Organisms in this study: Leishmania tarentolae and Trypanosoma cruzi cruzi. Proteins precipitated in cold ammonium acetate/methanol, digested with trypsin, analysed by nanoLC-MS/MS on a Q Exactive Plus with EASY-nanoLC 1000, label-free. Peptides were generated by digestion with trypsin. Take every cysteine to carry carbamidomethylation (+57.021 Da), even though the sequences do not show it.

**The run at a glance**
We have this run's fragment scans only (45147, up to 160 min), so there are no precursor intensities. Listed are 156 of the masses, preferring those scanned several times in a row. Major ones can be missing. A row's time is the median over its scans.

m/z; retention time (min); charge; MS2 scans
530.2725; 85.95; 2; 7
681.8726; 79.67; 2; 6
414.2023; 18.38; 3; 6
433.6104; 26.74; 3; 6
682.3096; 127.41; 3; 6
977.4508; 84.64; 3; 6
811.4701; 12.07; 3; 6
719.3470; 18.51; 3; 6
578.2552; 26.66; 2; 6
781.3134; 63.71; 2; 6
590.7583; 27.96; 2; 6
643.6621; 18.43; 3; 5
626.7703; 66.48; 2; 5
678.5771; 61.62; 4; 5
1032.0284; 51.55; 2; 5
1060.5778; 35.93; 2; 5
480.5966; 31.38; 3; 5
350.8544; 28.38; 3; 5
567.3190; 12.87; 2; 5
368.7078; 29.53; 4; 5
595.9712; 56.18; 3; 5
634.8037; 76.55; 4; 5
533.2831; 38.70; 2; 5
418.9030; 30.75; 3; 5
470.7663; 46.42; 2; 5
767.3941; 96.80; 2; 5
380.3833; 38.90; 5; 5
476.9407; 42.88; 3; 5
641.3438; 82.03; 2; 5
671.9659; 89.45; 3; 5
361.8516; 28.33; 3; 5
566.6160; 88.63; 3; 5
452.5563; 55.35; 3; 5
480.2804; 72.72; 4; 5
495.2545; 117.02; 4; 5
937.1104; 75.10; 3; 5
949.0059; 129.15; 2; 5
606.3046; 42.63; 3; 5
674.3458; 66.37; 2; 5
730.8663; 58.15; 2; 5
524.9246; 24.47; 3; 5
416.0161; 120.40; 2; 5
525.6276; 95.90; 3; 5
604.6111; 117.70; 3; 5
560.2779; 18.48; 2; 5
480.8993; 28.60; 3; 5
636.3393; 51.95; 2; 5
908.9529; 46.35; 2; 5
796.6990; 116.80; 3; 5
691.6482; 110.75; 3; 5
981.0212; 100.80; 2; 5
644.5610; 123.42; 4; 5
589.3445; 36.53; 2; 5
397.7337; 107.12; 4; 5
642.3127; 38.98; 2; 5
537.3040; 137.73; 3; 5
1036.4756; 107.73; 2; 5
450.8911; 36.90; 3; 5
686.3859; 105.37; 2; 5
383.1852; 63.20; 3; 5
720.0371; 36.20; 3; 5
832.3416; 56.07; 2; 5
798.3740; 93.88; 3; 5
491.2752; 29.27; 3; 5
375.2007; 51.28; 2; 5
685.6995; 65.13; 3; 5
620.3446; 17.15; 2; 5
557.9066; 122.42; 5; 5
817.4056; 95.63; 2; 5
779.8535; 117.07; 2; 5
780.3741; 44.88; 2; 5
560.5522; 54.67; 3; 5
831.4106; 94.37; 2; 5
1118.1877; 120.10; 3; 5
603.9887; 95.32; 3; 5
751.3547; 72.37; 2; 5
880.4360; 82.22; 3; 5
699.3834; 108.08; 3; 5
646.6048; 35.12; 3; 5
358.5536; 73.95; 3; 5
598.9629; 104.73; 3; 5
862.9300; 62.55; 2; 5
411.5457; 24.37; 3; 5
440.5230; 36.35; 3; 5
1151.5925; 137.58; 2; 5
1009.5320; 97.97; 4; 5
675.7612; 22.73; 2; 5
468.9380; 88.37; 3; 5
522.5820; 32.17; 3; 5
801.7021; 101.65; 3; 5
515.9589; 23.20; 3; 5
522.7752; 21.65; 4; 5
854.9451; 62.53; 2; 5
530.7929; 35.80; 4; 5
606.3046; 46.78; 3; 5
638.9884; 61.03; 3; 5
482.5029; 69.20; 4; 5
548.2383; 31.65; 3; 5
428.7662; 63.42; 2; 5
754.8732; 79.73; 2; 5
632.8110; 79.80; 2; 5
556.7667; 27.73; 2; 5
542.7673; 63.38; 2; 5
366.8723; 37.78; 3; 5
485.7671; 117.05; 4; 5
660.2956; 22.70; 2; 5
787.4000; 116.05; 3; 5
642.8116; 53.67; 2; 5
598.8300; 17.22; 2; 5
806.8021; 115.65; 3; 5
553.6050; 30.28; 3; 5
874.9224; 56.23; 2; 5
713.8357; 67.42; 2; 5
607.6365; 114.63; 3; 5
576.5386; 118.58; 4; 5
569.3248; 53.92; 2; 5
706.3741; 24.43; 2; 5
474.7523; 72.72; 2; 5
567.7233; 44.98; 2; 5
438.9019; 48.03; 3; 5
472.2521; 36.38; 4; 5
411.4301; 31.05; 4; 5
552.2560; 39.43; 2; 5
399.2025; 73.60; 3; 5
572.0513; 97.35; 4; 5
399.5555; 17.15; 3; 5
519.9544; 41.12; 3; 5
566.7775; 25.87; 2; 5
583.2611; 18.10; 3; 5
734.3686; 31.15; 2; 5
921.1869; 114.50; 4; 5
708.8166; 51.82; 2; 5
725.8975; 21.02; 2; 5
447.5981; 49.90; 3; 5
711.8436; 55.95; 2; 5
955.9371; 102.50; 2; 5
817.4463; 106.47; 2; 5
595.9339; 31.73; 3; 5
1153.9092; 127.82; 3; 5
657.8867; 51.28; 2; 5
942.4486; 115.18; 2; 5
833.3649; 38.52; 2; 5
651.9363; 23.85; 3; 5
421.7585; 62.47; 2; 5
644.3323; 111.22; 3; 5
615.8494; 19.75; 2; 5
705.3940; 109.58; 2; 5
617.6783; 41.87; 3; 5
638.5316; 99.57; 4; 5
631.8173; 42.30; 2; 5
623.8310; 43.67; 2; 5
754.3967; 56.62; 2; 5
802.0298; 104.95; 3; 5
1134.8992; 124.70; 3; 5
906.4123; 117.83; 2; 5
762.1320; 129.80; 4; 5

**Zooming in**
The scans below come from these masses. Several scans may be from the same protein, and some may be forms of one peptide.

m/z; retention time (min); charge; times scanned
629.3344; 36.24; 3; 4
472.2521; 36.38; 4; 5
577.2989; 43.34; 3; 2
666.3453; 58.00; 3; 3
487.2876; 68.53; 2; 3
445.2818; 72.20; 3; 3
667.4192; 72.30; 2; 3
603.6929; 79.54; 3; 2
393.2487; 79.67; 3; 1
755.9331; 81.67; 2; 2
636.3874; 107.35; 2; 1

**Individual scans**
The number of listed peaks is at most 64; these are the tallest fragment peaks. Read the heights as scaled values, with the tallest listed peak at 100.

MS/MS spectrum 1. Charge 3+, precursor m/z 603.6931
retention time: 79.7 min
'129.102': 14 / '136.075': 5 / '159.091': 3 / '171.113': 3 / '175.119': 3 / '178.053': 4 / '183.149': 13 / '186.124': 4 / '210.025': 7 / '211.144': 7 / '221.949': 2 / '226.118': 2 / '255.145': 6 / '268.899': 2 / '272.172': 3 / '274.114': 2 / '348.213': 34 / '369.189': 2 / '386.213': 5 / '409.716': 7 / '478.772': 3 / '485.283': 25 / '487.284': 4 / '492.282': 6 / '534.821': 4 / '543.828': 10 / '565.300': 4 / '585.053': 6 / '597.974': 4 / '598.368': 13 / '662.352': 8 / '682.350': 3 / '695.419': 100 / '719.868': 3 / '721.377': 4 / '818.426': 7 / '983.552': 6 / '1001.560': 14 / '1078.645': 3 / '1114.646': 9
Proposed peptides:
* LGKTTKDLGSIPIVNPR, almost certain, 99%
Protein: Small ribosomal subunit protein uS5 C-terminal domain-containing protein (C3747_40g133, A0A2V2V3D5, Trypanosoma cruzi)
Identified fragments:
'129.102': 14 <unknown> / '136.075': 5 <unknown> / '159.091': 3 <unknown> / '171.113': 3 <b2> / '175.119': 3 <y1> / '178.053': 4 <unknown> / '183.149': 13 <IP-CO internal> / '186.124': 4 <GK internal> / '210.025': 7 <unknown> / '211.144': 7 <IP internal> / '221.949': 2 <unknown> / '226.118': 2 <unknown> / '255.145': 6 <y2-NH3> / '268.899': 2 <unknown> / '272.172': 3 <y2> / '274.114': 2 <unknown> / '348.213': 34 <y6 2+> / '369.189': 2 <y3-NH3> / '386.213': 5 <y3> / '409.716': 7 <unknown> / '478.772': 3 <unknown> / '485.283': 25 <y4> / '487.284': 4 <unknown> / '492.282': 6 <b10-H2O 2+> / '534.821': 4 <unknown> / '543.828': 10 <unknown> / '565.300': 4 <unknown> / '585.053': 6 <unknown> / '597.974': 4 <unknown> / '598.368': 13 <y5> / '662.352': 8 <unknown> / '682.350': 3 <unknown> / '695.419': 100 <y6> / '719.868': 3 <unknown> / '721.377': 4 <unknown> / '818.426': 7 <unknown> / '983.552': 6 <b10-H2O> / '1001.560': 14 <b10> / '1078.645': 3 <unknown> / '1114.646': 9 <b11>

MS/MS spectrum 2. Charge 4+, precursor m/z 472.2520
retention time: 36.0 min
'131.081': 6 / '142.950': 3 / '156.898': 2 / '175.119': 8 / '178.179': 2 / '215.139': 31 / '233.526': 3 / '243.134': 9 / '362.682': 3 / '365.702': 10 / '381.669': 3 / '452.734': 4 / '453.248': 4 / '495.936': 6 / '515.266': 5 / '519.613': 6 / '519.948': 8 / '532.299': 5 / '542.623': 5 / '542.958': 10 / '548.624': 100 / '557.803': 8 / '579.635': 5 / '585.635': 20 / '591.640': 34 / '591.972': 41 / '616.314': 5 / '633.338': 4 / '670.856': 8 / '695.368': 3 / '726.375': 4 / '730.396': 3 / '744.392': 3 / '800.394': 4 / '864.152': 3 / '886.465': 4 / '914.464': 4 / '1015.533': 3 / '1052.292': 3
Proposed peptides:
* LESAQSRPISSPTGSGRR, almost certain, 99%
Protein: Small ribosomal subunit protein uS5 C-terminal domain-containing protein (C3747_40g133, A0A2V2V3D5, Trypanosoma cruzi)
Identified fragments:
'131.081': 6 <unknown> / '142.950': 3 <unknown> / '156.898': 2 <unknown> / '175.119': 8 <y1> / '178.179': 2 <unknown> / '215.139': 31 <a2> / '233.526': 3 <unknown> / '243.134': 9 <b2> / '362.682': 3 <unknown> / '365.702': 10 <y7 2+> / '381.669': 3 <unknown> / '452.734': 4 <y9 2+> / '453.248': 4 <y13 3+> / '495.936': 6 <y14 3+> / '515.266': 5 <y5-NH3> / '519.613': 6 <y15 3+> / '519.948': 8 <y15 3+ M+1> / '532.299': 5 <y5> / '542.623': 5 <unknown> / '542.958': 10 <unknown> / '548.624': 100 <y16 3+> / '557.803': 8 <y11 2+> / '579.635': 5 <unknown> / '585.635': 20 <unknown> / '591.640': 34 <y17 3+> / '591.972': 41 <y17 3+ M+1> / '616.314': 5 <y6-NH3> / '633.338': 4 <y6> / '670.856': 8 <y13-NH3 2+> / '695.368': 3 <unknown> / '726.375': 4 <unknown> / '730.396': 3 <y7> / '744.392': 3 <unknown> / '800.394': 4 <y8-NH3> / '864.152': 3 <unknown> / '886.465': 4 <unknown> / '914.464': 4 <unknown> / '1015.533': 3 <unknown> / '1052.292': 3 <unknown>

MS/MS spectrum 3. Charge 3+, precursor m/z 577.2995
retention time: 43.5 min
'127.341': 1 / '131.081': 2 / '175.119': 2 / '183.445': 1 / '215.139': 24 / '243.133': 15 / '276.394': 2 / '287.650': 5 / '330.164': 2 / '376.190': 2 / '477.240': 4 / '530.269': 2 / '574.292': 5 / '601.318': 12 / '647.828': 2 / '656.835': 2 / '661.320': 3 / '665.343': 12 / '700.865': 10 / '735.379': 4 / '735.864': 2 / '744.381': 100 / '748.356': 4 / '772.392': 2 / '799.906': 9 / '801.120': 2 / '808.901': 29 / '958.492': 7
Against scan 2, this peptide measures about 156.10 Da lighter. Shared peaks include that scan's b2 and y1. Shifted by that mass, divided by the ion's charge: that scan's y5 to 376.190 (y4 here), y6 to 477.240 (y5 here), y7 to 574.292 (y6 here), y7 2+ to 287.650 (y6 2+ here).
Proposed peptides:
* LESAQSRPISSPTGSGR, almost certain, 99%
Protein: Small ribosomal subunit protein uS5 C-terminal domain-containing protein (C3747_40g133, A0A2V2V3D5, Trypanosoma cruzi)
Identified fragments:
'127.341': 1 <unknown> / '131.081': 2 <unknown> / '175.119': 2 <y1> / '183.445': 1 <unknown> / '215.139': 24 <a2> / '243.133': 15 <b2> / '276.394': 2 <unknown> / '287.650': 5 <y6 2+> / '330.164': 2 <b3> / '376.190': 2 <y4> / '477.240': 4 <y5> / '530.269': 2 <unknown> / '574.292': 5 <y6> / '601.318': 12 <y12 2+> / '647.828': 2 <unknown> / '656.835': 2 <y13-NH3 2+> / '661.320': 3 <y7> / '665.343': 12 <y13 2+> / '700.865': 10 <y14 2+> / '735.379': 4 <y15-H2O 2+> / '735.864': 2 <y15-NH3 2+> / '744.381': 100 <y15 2+> / '748.356': 4 <y8> / '772.392': 2 <b7> / '799.906': 9 <unknown> / '801.120': 2 <unknown> / '808.901': 29 <y16 2+> / '958.492': 7 <y10>

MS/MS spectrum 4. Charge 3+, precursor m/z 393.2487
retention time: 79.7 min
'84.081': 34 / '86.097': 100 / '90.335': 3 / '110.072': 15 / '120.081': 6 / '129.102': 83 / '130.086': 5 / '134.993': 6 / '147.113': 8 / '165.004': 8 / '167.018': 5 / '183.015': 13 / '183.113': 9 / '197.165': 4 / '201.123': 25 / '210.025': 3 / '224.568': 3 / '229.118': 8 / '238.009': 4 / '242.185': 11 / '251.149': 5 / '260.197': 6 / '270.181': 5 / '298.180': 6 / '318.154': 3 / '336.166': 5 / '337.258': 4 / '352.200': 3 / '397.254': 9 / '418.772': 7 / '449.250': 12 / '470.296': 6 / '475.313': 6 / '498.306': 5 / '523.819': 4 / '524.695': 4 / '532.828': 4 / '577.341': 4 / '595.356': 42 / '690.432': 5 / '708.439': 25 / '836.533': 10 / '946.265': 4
Proposed peptides:
* LDIKLPTHIK, almost certain, 99%
Protein: Small ribosomal subunit protein uS5 C-terminal domain-containing protein (C3747_40g133, A0A2V2V3D5, Trypanosoma cruzi)
Identified fragments:
'84.081': 34 <immonium K-NH3> / '86.097': 100 <immonium L/I> / '90.335': 3 <unknown> / '110.072': 15 <immonium H> / '120.081': 6 <unknown> / '129.102': 83 <y1-H2O> / '130.086': 5 <y1-NH3> / '134.993': 6 <unknown> / '147.113': 8 <y1> / '165.004': 8 <unknown> / '167.018': 5 <unknown> / '183.015': 13 <unknown> / '183.113': 9 <unknown> / '197.165': 4 <unknown> / '201.123': 25 <a2> / '210.025': 3 <unknown> / '224.568': 3 <unknown> / '229.118': 8 <b2> / '238.009': 4 <unknown> / '242.185': 11 <y2-H2O> / '251.149': 5 <HI internal> / '260.197': 6 <y2> / '270.181': 5 <unknown> / '298.180': 6 <y5 2+> / '318.154': 3 <PTH-H2O internal> / '336.166': 5 <PTH internal> / '337.258': 4 <unknown> / '352.200': 3 <THI internal> / '397.254': 9 <y3> / '418.772': 7 <y7 2+> / '449.250': 12 <LPTH internal> / '470.296': 6 <b4> / '475.313': 6 <y8 2+> / '498.306': 5 <y4> / '523.819': 4 <y9-H2O 2+> / '524.695': 4 <unknown> / '532.828': 4 <y9 2+> / '577.341': 4 <y5-H2O> / '595.356': 42 <y5> / '690.432': 5 <y6-H2O> / '708.439': 25 <y6> / '836.533': 10 <y7> / '946.265': 4 <unknown>

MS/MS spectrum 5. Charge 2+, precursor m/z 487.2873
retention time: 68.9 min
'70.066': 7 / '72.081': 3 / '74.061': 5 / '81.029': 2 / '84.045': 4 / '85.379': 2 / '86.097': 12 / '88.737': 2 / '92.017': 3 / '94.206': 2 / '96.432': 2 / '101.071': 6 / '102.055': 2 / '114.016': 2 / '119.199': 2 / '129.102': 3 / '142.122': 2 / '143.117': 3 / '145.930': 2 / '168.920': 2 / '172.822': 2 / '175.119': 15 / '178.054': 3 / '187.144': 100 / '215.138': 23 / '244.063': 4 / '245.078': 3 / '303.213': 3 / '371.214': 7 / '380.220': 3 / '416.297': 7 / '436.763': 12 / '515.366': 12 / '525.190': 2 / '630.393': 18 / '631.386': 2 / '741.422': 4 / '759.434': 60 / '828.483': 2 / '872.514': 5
Proposed peptides:
* TLEDVLKR, almost certain, 99%
Protein: Small ribosomal subunit protein uS5 C-terminal domain-containing protein (C3747_40g133, A0A2V2V3D5, Trypanosoma cruzi)
Identified fragments:
'70.066': 7 <unknown> / '72.081': 3 <immonium V> / '74.061': 5 <a1> / '81.029': 2 <unknown> / '84.045': 4 <immonium E-H2O> / '85.379': 2 <unknown> / '86.097': 12 <immonium L/I> / '88.737': 2 <unknown> / '92.017': 3 <unknown> / '94.206': 2 <unknown> / '96.432': 2 <unknown> / '101.071': 6 <unknown> / '102.055': 2 <immonium E> / '114.016': 2 <unknown> / '119.199': 2 <unknown> / '129.102': 3 <unknown> / '142.122': 2 <unknown> / '143.117': 3 <unknown> / '145.930': 2 <unknown> / '168.920': 2 <unknown> / '172.822': 2 <unknown> / '175.119': 15 <y1> / '178.054': 3 <unknown> / '187.144': 100 <a2> / '215.138': 23 <b2> / '244.063': 4 <unknown> / '245.078': 3 <ED internal> / '303.213': 3 <y2> / '371.214': 7 <y6-H2O 2+> / '380.220': 3 <y6 2+> / '416.297': 7 <y3> / '436.763': 12 <y7 2+> / '515.366': 12 <y4> / '525.190': 2 <unknown> / '630.393': 18 <y5> / '631.386': 2 <unknown> / '741.422': 4 <y6-H2O> / '759.434': 60 <y6> / '828.483': 2 <unknown> / '872.514': 5 <y7>

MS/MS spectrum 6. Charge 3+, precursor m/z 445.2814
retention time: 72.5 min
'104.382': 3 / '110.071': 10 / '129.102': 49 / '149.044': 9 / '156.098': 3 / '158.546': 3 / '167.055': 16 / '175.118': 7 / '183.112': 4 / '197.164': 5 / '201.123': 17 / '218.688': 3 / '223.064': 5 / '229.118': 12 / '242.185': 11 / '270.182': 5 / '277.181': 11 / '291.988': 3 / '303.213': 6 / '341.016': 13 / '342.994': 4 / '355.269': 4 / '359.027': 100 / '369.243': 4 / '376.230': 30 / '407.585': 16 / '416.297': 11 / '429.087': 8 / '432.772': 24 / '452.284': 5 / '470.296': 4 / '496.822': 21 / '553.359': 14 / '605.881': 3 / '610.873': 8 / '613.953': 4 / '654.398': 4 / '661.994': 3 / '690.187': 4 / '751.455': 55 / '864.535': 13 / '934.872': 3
Against scan 4, this peptide measures about 156.10 Da heavier. Recurring here: that scan's b2 and b4. Shifted by that mass: scan 4's y1 to 303.213 (y2 here), y2 to 416.297 (y3 here), y3 to 553.359 (y4 here), y4 to 654.398 (y5 here), y5 to 751.455 (y6 here).
Proposed peptides:
* LDIKLPTHIKR, almost certain, 99%
Protein: Small ribosomal subunit protein uS5 C-terminal domain-containing protein (C3747_40g133, A0A2V2V3D5, Trypanosoma cruzi)
Identified fragments:
'104.382': 3 <unknown> / '110.071': 10 <immonium H> / '129.102': 49 <unknown> / '149.044': 9 <unknown> / '156.098': 3 <unknown> / '158.546': 3 <unknown> / '167.055': 16 <unknown> / '175.118': 7 <y1> / '183.112': 4 <unknown> / '197.164': 5 <unknown> / '201.123': 17 <a2> / '218.688': 3 <unknown> / '223.064': 5 <unknown> / '229.118': 12 <b2> / '242.185': 11 <IK internal> / '270.182': 5 <unknown> / '277.181': 11 <y4 2+> / '291.988': 3 <unknown> / '303.213': 6 <y2> / '341.016': 13 <unknown> / '342.994': 4 <unknown> / '355.269': 4 <IKL internal> / '359.027': 100 <unknown> / '369.243': 4 <y9 3+> / '376.230': 30 <y6 2+> / '407.585': 16 <y10 3+> / '416.297': 11 <y3> / '429.087': 8 <unknown> / '432.772': 24 <y7 2+> / '452.284': 5 <b4-H2O> / '470.296': 4 <b4> / '496.822': 21 <y8 2+> / '553.359': 14 <y4> / '605.881': 3 <unknown> / '610.873': 8 <y10 2+> / '613.953': 4 <unknown> / '654.398': 4 <y5> / '661.994': 3 <unknown> / '690.187': 4 <unknown> / '751.455': 55 <y6> / '864.535': 13 <y7> / '934.872': 3 <unknown>

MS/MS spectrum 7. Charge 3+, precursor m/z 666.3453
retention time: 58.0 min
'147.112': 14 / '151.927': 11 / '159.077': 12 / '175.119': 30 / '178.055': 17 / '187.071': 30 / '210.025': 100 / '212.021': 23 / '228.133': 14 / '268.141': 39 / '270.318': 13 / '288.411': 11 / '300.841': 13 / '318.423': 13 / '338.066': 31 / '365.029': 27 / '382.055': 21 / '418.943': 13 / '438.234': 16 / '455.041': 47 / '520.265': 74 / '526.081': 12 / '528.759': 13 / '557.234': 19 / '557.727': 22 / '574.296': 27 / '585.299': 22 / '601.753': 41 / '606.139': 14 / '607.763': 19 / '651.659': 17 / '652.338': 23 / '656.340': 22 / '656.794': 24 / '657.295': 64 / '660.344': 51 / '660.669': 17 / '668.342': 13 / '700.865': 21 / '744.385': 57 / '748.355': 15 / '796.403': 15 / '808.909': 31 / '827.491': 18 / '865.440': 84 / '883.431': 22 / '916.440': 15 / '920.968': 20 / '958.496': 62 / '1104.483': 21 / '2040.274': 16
Compared with scan 3, the neutral mass is about 267.14 Da heavier. Recurring here: that scan's y1, y6, y8, y10, y14 2+, y15 2+ and y16 2+.
Proposed peptides:
* [-17.0265]-QRLESAQSRPISSPTGSGR, almost certain, 99%
Protein: Small ribosomal subunit protein uS5 C-terminal domain-containing protein (C3747_40g133, A0A2V2V3D5, Trypanosoma cruzi)
Identified fragments:
'147.112': 14 <unknown> / '151.927': 11 <unknown> / '159.077': 12 <SA internal> / '175.119': 30 <y1> / '178.055': 17 <unknown> / '187.071': 30 <unknown> / '210.025': 100 <unknown> / '212.021': 23 <unknown> / '228.133': 14 <unknown> / '268.141': 39 <b2> / '270.318': 13 <unknown> / '288.411': 11 <unknown> / '300.841': 13 <unknown> / '318.423': 13 <unknown> / '338.066': 31 <unknown> / '365.029': 27 <unknown> / '382.055': 21 <unknown> / '418.943': 13 <unknown> / '438.234': 16 <unknown> / '455.041': 47 <unknown> / '520.265': 74 <b9 2+> / '526.081': 12 <unknown> / '528.759': 13 <unknown> / '557.234': 19 <unknown> / '557.727': 22 <unknown> / '574.296': 27 <y6> / '585.299': 22 <unknown> / '601.753': 41 <unknown> / '606.139': 14 <unknown> / '607.763': 19 <unknown> / '651.659': 17 <unknown> / '652.338': 23 <unknown> / '656.340': 22 <y13-H2O 2+> / '656.794': 24 <unknown> / '657.295': 64 <unknown> / '660.344': 51 <parent-H2O 3+> / '660.669': 17 <parent-NH3 3+> / '668.342': 13 <b6> / '700.865': 21 <y14 2+> / '744.385': 57 <y15 2+> / '748.355': 15 <y8> / '796.403': 15 <b7> / '808.909': 31 <y16 2+> / '827.491': 18 <unknown> / '865.440': 84 <y17 2+> / '883.431': 22 <b8> / '916.440': 15 <unknown> / '920.968': 20 <unknown> / '958.496': 62 <y10> / '1104.483': 21 <unknown> / '2040.274': 16 <unknown>

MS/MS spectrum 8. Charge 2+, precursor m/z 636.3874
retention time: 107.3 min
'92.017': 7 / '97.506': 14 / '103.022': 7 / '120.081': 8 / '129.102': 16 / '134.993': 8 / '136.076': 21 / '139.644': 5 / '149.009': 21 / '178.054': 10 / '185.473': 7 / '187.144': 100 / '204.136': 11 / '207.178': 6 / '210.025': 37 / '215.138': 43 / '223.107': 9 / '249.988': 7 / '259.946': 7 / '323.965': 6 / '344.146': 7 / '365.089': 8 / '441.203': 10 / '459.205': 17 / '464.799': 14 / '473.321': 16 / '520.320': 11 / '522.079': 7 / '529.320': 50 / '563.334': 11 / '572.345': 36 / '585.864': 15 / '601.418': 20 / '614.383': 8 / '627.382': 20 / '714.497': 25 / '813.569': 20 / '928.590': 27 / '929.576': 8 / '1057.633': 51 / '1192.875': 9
Against scan 5, the neutral mass is about 298.20 Da heavier. The peaks in common include scan 5's b2. Moved by the same mass: that scan's y1 to 473.321 (y4 here), y2 to 601.418 (y5 here), y3 to 714.497 (y6 here), y4 to 813.569 (y7 here), y5 to 928.590 (y8 here).
Proposed peptides:
* TLEDVLKRLGK, almost certain, 99%
Protein: Small ribosomal subunit protein uS5 C-terminal domain-containing protein (C3747_40g133, A0A2V2V3D5, Trypanosoma cruzi)
Identified fragments:
'92.017': 7 <unknown> / '97.506': 14 <unknown> / '103.022': 7 <unknown> / '120.081': 8 <unknown> / '129.102': 16 <y1-H2O> / '134.993': 8 <unknown> / '136.076': 21 <unknown> / '139.644': 5 <unknown> / '149.009': 21 <unknown> / '178.054': 10 <unknown> / '185.473': 7 <unknown> / '187.144': 100 <a2> / '204.136': 11 <y2> / '207.178': 6 <unknown> / '210.025': 37 <unknown> / '215.138': 43 <b2> / '223.107': 9 <unknown> / '249.988': 7 <unknown> / '259.946': 7 <unknown> / '323.965': 6 <unknown> / '344.146': 7 <EDV internal> / '365.089': 8 <unknown> / '441.203': 10 <b4-H2O> / '459.205': 17 <b4> / '464.799': 14 <y8 2+> / '473.321': 16 <y4> / '520.320': 11 <y9-H2O 2+> / '522.079': 7 <unknown> / '529.320': 50 <y9 2+> / '563.334': 11 <b10 2+> / '572.345': 36 <unknown> / '585.864': 15 <y10 2+> / '601.418': 20 <y5> / '614.383': 8 <unknown> / '627.382': 20 <parent-H2O 2+> / '714.497': 25 <y6> / '813.569': 20 <y7> / '928.590': 27 <y8> / '929.576': 8 <unknown> / '1057.633': 51 <y9> / '1192.875': 9 <unknown>

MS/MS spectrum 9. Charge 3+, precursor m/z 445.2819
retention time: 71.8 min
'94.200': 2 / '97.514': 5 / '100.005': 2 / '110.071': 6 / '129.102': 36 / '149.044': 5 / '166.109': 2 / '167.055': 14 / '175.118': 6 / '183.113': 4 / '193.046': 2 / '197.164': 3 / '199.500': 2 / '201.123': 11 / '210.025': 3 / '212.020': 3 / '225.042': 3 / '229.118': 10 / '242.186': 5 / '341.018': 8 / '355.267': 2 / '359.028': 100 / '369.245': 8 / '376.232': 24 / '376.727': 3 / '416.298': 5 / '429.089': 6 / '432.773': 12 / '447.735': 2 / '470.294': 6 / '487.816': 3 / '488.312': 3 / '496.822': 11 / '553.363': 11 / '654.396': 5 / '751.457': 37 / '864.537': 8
Same precursor as scan 6. Shared peaks include that scan's y1, y3, y6, y6 2+, y7, y7 2+, y8 2+ and y9 3+.
Proposed peptides:
* LDIKLPTHIKR, almost certain, 99%
Protein: Small ribosomal subunit protein uS5 C-terminal domain-containing protein (C3747_40g133, A0A2V2V3D5, Trypanosoma cruzi)
Identified fragments:
'94.200': 2 <unknown> / '97.514': 5 <unknown> / '100.005': 2 <unknown> / '110.071': 6 <immonium H> / '129.102': 36 <unknown> / '149.044': 5 <unknown> / '166.109': 2 <unknown> / '167.055': 14 <unknown> / '175.118': 6 <y1> / '183.113': 4 <unknown> / '193.046': 2 <unknown> / '197.164': 3 <unknown> / '199.500': 2 <unknown> / '201.123': 11 <a2> / '210.025': 3 <unknown> / '212.020': 3 <unknown> / '225.042': 3 <unknown> / '229.118': 10 <b2> / '242.186': 5 <IK internal> / '341.018': 8 <unknown> / '355.267': 2 <IKL internal> / '359.028': 100 <unknown> / '369.245': 8 <y9 3+> / '376.232': 24 <y6 2+> / '376.727': 3 <unknown> / '416.298': 5 <y3> / '429.089': 6 <unknown> / '432.773': 12 <y7 2+> / '447.735': 2 <unknown> / '470.294': 6 <b4> / '487.816': 3 <y8-H2O 2+> / '488.312': 3 <y8-NH3 2+> / '496.822': 11 <y8 2+> / '553.363': 11 <unknown> / '654.396': 5 <unknown> / '751.457': 37 <y6> / '864.537': 8 <y7>

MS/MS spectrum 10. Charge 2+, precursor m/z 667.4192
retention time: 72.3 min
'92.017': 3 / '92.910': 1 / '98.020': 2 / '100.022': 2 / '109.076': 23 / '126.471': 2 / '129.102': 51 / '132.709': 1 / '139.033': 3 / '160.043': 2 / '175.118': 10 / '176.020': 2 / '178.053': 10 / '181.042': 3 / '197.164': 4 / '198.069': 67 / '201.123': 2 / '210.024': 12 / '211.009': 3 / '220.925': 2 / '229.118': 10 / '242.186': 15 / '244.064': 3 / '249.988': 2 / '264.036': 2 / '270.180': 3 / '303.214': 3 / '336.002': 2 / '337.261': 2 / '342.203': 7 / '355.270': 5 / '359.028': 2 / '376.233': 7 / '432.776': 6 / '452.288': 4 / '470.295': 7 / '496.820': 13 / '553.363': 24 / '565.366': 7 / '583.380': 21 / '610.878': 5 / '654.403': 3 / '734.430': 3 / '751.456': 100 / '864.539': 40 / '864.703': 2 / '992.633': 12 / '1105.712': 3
The same neutral mass as scan 9, at another charge and at about the same time. The peaks in common include scan 9's b2, b4, y1, y6, y6 2+, y7, y7 2+ and y8 2+.
Proposed peptides:
* LDIKLPTHIKR, almost certain, 99%
Protein: Small ribosomal subunit protein uS5 C-terminal domain-containing protein (C3747_40g133, A0A2V2V3D5, Trypanosoma cruzi)
Identified fragments:
'92.017': 3 <unknown> / '92.910': 1 <unknown> / '98.020': 2 <unknown> / '100.022': 2 <unknown> / '109.076': 23 <unknown> / '126.471': 2 <unknown> / '129.102': 51 <unknown> / '132.709': 1 <unknown> / '139.033': 3 <unknown> / '160.043': 2 <unknown> / '175.118': 10 <y1> / '176.020': 2 <unknown> / '178.053': 10 <unknown> / '181.042': 3 <unknown> / '197.164': 4 <unknown> / '198.069': 67 <unknown> / '201.123': 2 <a2> / '210.024': 12 <unknown> / '211.009': 3 <unknown> / '220.925': 2 <unknown> / '229.118': 10 <b2> / '242.186': 15 <IK internal> / '244.064': 3 <unknown> / '249.988': 2 <unknown> / '264.036': 2 <unknown> / '270.180': 3 <unknown> / '303.214': 3 <y2> / '336.002': 2 <unknown> / '337.261': 2 <unknown> / '342.203': 7 <b3> / '355.270': 5 <IKL internal> / '359.028': 2 <unknown> / '376.233': 7 <y6 2+> / '432.776': 6 <y7 2+> / '452.288': 4 <b4-H2O> / '470.295': 7 <b4> / '496.820': 13 <y8 2+> / '553.363': 24 <y4> / '565.366': 7 <b5-H2O> / '583.380': 21 <b5> / '610.878': 5 <y10 2+> / '654.403': 3 <y5> / '734.430': 3 <y6-NH3> / '751.456': 100 <y6> / '864.539': 40 <y7> / '864.703': 2 <unknown> / '992.633': 12 <y8> / '1105.712': 3 <y9>

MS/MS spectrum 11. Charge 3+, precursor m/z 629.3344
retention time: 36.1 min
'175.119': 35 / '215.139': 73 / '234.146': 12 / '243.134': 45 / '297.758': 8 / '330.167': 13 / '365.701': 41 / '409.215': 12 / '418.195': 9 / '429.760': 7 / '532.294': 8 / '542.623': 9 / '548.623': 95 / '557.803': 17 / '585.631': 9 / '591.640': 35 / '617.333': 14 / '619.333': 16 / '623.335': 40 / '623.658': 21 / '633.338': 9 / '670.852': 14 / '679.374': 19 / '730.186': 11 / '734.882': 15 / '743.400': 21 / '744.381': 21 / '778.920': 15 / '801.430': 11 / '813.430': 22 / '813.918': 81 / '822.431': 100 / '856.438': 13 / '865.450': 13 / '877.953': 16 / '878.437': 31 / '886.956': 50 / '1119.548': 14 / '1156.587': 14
Same neutral mass as scan 2, in a different charge state and at about the same time. Recurring here: that scan's b2, y1, y5, y6, y7 2+, y11 2+, y16 3+ and y17 3+.
Proposed peptides:
* LESAQSRPISSPTGSGRR, almost certain, 99%
Protein: Small ribosomal subunit protein uS5 C-terminal domain-containing protein (C3747_40g133, A0A2V2V3D5, Trypanosoma cruzi)
Identified fragments:
'175.119': 35 <y1> / '215.139': 73 <a2> / '234.146': 12 <unknown> / '243.134': 45 <b2> / '297.758': 8 <unknown> / '330.167': 13 <b3> / '365.701': 41 <y7 2+> / '409.215': 12 <y8 2+> / '418.195': 9 <unknown> / '429.760': 7 <unknown> / '532.294': 8 <y5> / '542.623': 9 <unknown> / '548.623': 95 <y16 3+> / '557.803': 17 <y11 2+> / '585.631': 9 <unknown> / '591.640': 35 <y17 3+> / '617.333': 14 <unknown> / '619.333': 16 <unknown> / '623.335': 40 <parent-H2O 3+> / '623.658': 21 <parent-NH3 3+> / '633.338': 9 <y6> / '670.852': 14 <y13-NH3 2+> / '679.374': 19 <y13 2+> / '730.186': 11 <unknown> / '734.882': 15 <y14-NH3 2+> / '743.400': 21 <y14 2+> / '744.381': 21 <unknown> / '778.920': 15 <y15 2+> / '801.430': 11 <unknown> / '813.430': 22 <y16-H2O 2+> / '813.918': 81 <y16-NH3 2+> / '822.431': 100 <y16 2+> / '856.438': 13 <b17 2+> / '865.450': 13 <unknown> / '877.953': 16 <y17-H2O 2+> / '878.437': 31 <y17-NH3 2+> / '886.956': 50 <y17 2+> / '1119.548': 14 <unknown> / '1156.587': 14 <b11>

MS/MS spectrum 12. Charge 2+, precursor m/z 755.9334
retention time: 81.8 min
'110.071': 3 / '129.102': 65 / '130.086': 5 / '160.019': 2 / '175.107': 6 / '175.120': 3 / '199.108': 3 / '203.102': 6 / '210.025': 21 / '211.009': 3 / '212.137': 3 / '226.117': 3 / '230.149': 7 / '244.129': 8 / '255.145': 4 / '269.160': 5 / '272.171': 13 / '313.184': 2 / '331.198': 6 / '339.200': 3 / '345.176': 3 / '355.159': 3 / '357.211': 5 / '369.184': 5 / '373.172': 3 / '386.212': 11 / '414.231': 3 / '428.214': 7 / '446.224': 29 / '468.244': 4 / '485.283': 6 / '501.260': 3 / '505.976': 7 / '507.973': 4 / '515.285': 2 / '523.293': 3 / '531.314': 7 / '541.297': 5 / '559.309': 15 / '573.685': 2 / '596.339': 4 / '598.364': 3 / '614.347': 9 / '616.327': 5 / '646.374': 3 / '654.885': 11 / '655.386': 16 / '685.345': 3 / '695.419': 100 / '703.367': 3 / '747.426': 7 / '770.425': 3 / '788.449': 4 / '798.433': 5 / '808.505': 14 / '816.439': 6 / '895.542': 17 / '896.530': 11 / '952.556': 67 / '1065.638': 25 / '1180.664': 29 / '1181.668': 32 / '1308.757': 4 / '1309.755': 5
Compared with scan 1, the neutral mass is about 298.21 Da lighter. Shared peaks include that scan's y1, y2, y3, y4, y5 and y6. Moved by the same mass: scan 1's b10 to 703.367 (b7 here), b11 to 816.439 (b8 here).
Proposed peptides:
* TTKDLGSIPIVNPR, almost certain, 99%
Protein: Small ribosomal subunit protein uS5 C-terminal domain-containing protein (C3747_40g133, A0A2V2V3D5, Trypanosoma cruzi)
Identified fragments:
'110.071': 3 <unknown> / '129.102': 65 <unknown> / '130.086': 5 <unknown> / '160.019': 2 <unknown> / '175.107': 6 <a2> / '175.120': 3 <y1> / '199.108': 3 <unknown> / '203.102': 6 <b2> / '210.025': 21 <unknown> / '211.009': 3 <unknown> / '212.137': 3 <TK-H2O internal> / '226.117': 3 <unknown> / '230.149': 7 <TK internal> / '244.129': 8 <KD internal> / '255.145': 4 <y2-NH3> / '269.160': 5 <unknown> / '272.171': 13 <y2> / '313.184': 2 <b3-H2O> / '331.198': 6 <b3> / '339.200': 3 <unknown> / '345.176': 3 <TKD internal> / '355.159': 3 <unknown> / '357.211': 5 <KDL internal> / '369.184': 5 <y3-NH3> / '373.172': 3 <DLGS internal> / '386.212': 11 <y3> / '414.231': 3 <unknown> / '428.214': 7 <b4-H2O> / '446.224': 29 <b4> / '468.244': 4 <unknown> / '485.283': 6 <y4> / '501.260': 3 <unknown> / '505.976': 7 <unknown> / '507.973': 4 <unknown> / '515.285': 2 <unknown> / '523.293': 3 <unknown> / '531.314': 7 <a5> / '541.297': 5 <b5-H2O> / '559.309': 15 <b5> / '573.685': 2 <unknown> / '596.339': 4 <unknown> / '598.364': 3 <y5> / '614.347': 9 <unknown> / '616.327': 5 <b6> / '646.374': 3 <y12-NH3 2+> / '654.885': 11 <y12 2+> / '655.386': 16 <y12 2+ M+1> / '685.345': 3 <b7-H2O> / '695.419': 100 <y6> / '703.367': 3 <b7> / '747.426': 7 <parent-NH3 2+> / '770.425': 3 <unknown> / '788.449': 4 <a8> / '798.433': 5 <b8-H2O> / '808.505': 14 <y7> / '816.439': 6 <b8> / '895.542': 17 <y8> / '896.530': 11 <unknown> / '952.556': 67 <y9> / '1065.638': 25 <y10> / '1180.664': 29 <y11> / '1181.668': 32 <y11 M+1> / '1308.757': 4 <y12> / '1309.755': 5 <y12 M+1>

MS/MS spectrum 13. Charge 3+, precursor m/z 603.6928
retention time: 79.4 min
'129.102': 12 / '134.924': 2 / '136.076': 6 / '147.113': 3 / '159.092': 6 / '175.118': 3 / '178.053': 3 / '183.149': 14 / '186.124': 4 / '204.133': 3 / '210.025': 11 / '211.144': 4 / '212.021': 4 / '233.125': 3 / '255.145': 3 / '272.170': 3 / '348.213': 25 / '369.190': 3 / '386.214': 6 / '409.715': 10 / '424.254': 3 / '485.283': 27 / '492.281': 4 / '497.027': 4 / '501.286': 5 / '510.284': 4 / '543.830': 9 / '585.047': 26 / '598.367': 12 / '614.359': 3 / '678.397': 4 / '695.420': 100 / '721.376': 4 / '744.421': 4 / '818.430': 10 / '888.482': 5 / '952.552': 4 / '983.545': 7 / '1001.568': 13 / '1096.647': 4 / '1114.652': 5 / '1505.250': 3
The same precursor as scan 1 and at about the same time. Recurring here: that scan's b11, y1, y2, y3, y4, y5, y6 and y6 2+.
Proposed peptides:
* LGKTTKDLGSIPIVNPR, almost certain, 99%
Protein: Small ribosomal subunit protein uS5 C-terminal domain-containing protein (C3747_40g133, A0A2V2V3D5, Trypanosoma cruzi)
Identified fragments:
'129.102': 12 <unknown> / '134.924': 2 <unknown> / '136.076': 6 <unknown> / '147.113': 3 <unknown> / '159.092': 6 <unknown> / '175.118': 3 <y1> / '178.053': 3 <unknown> / '183.149': 14 <IP-CO internal> / '186.124': 4 <GK internal> / '204.133': 3 <unknown> / '210.025': 11 <unknown> / '211.144': 4 <IP internal> / '212.021': 4 <unknown> / '233.125': 3 <unknown> / '255.145': 3 <y2-NH3> / '272.170': 3 <y2> / '348.213': 25 <y6 2+> / '369.190': 3 <y3-NH3> / '386.214': 6 <y3> / '409.715': 10 <unknown> / '424.254': 3 <PIVN internal> / '485.283': 27 <y4> / '492.281': 4 <b10-H2O 2+> / '497.027': 4 <unknown> / '501.286': 5 <b10 2+> / '510.284': 4 <unknown> / '543.830': 9 <unknown> / '585.047': 26 <unknown> / '598.367': 12 <y5> / '614.359': 3 <unknown> / '678.397': 4 <y6-NH3> / '695.420': 100 <y6> / '721.376': 4 <unknown> / '744.421': 4 <b7> / '818.430': 10 <unknown> / '888.482': 5 <unknown> / '952.552': 4 <y9> / '983.545': 7 <b10-H2O> / '1001.568': 13 <b10> / '1096.647': 4 <b11-H2O> / '1114.652': 5 <b11> / '1505.250': 3 <unknown>

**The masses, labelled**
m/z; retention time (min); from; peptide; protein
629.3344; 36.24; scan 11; LESAQSRPISSPTGSGRR; Small ribosomal subunit protein uS5 C-terminal domain-containing protein (A0A2V2V3D5)
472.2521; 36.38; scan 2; LESAQSRPISSPTGSGRR; Small ribosomal subunit protein uS5 C-terminal domain-containing protein (A0A2V2V3D5)
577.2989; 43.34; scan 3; LESAQSRPISSPTGSGR; Small ribosomal subunit protein uS5 C-terminal domain-containing protein (A0A2V2V3D5)
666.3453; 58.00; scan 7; [-17.0265]-QRLESAQSRPISSPTGSGR; Small ribosomal subunit protein uS5 C-terminal domain-containing protein (A0A2V2V3D5)
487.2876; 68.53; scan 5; TLEDVLKR; Small ribosomal subunit protein uS5 C-terminal domain-containing protein (A0A2V2V3D5)
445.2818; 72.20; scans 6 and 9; LDIKLPTHIKR; Small ribosomal subunit protein uS5 C-terminal domain-containing protein (A0A2V2V3D5)
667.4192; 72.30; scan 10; LDIKLPTHIKR; Small ribosomal subunit protein uS5 C-terminal domain-containing protein (A0A2V2V3D5)
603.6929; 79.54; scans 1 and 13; LGKTTKDLGSIPIVNPR; Small ribosomal subunit protein uS5 C-terminal domain-containing protein (A0A2V2V3D5)
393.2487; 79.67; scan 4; LDIKLPTHIK; Small ribosomal subunit protein uS5 C-terminal domain-containing protein (A0A2V2V3D5)
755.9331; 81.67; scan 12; TTKDLGSIPIVNPR; Small ribosomal subunit protein uS5 C-terminal domain-containing protein (A0A2V2V3D5)
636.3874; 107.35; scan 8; TLEDVLKRLGK; Small ribosomal subunit protein uS5 C-terminal domain-containing protein (A0A2V2V3D5)

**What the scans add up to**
- Scans 1, 2, 3, 4, 5, 6, 7, 8, 9, 10, 11, 12 and 13: 9 peptides of Small ribosomal subunit protein uS5 C-terminal domain-containing protein (C3747_40g133, A0A2V2V3D5, Trypanosoma cruzi). These scans cover residues 374-429 of its 434 residues.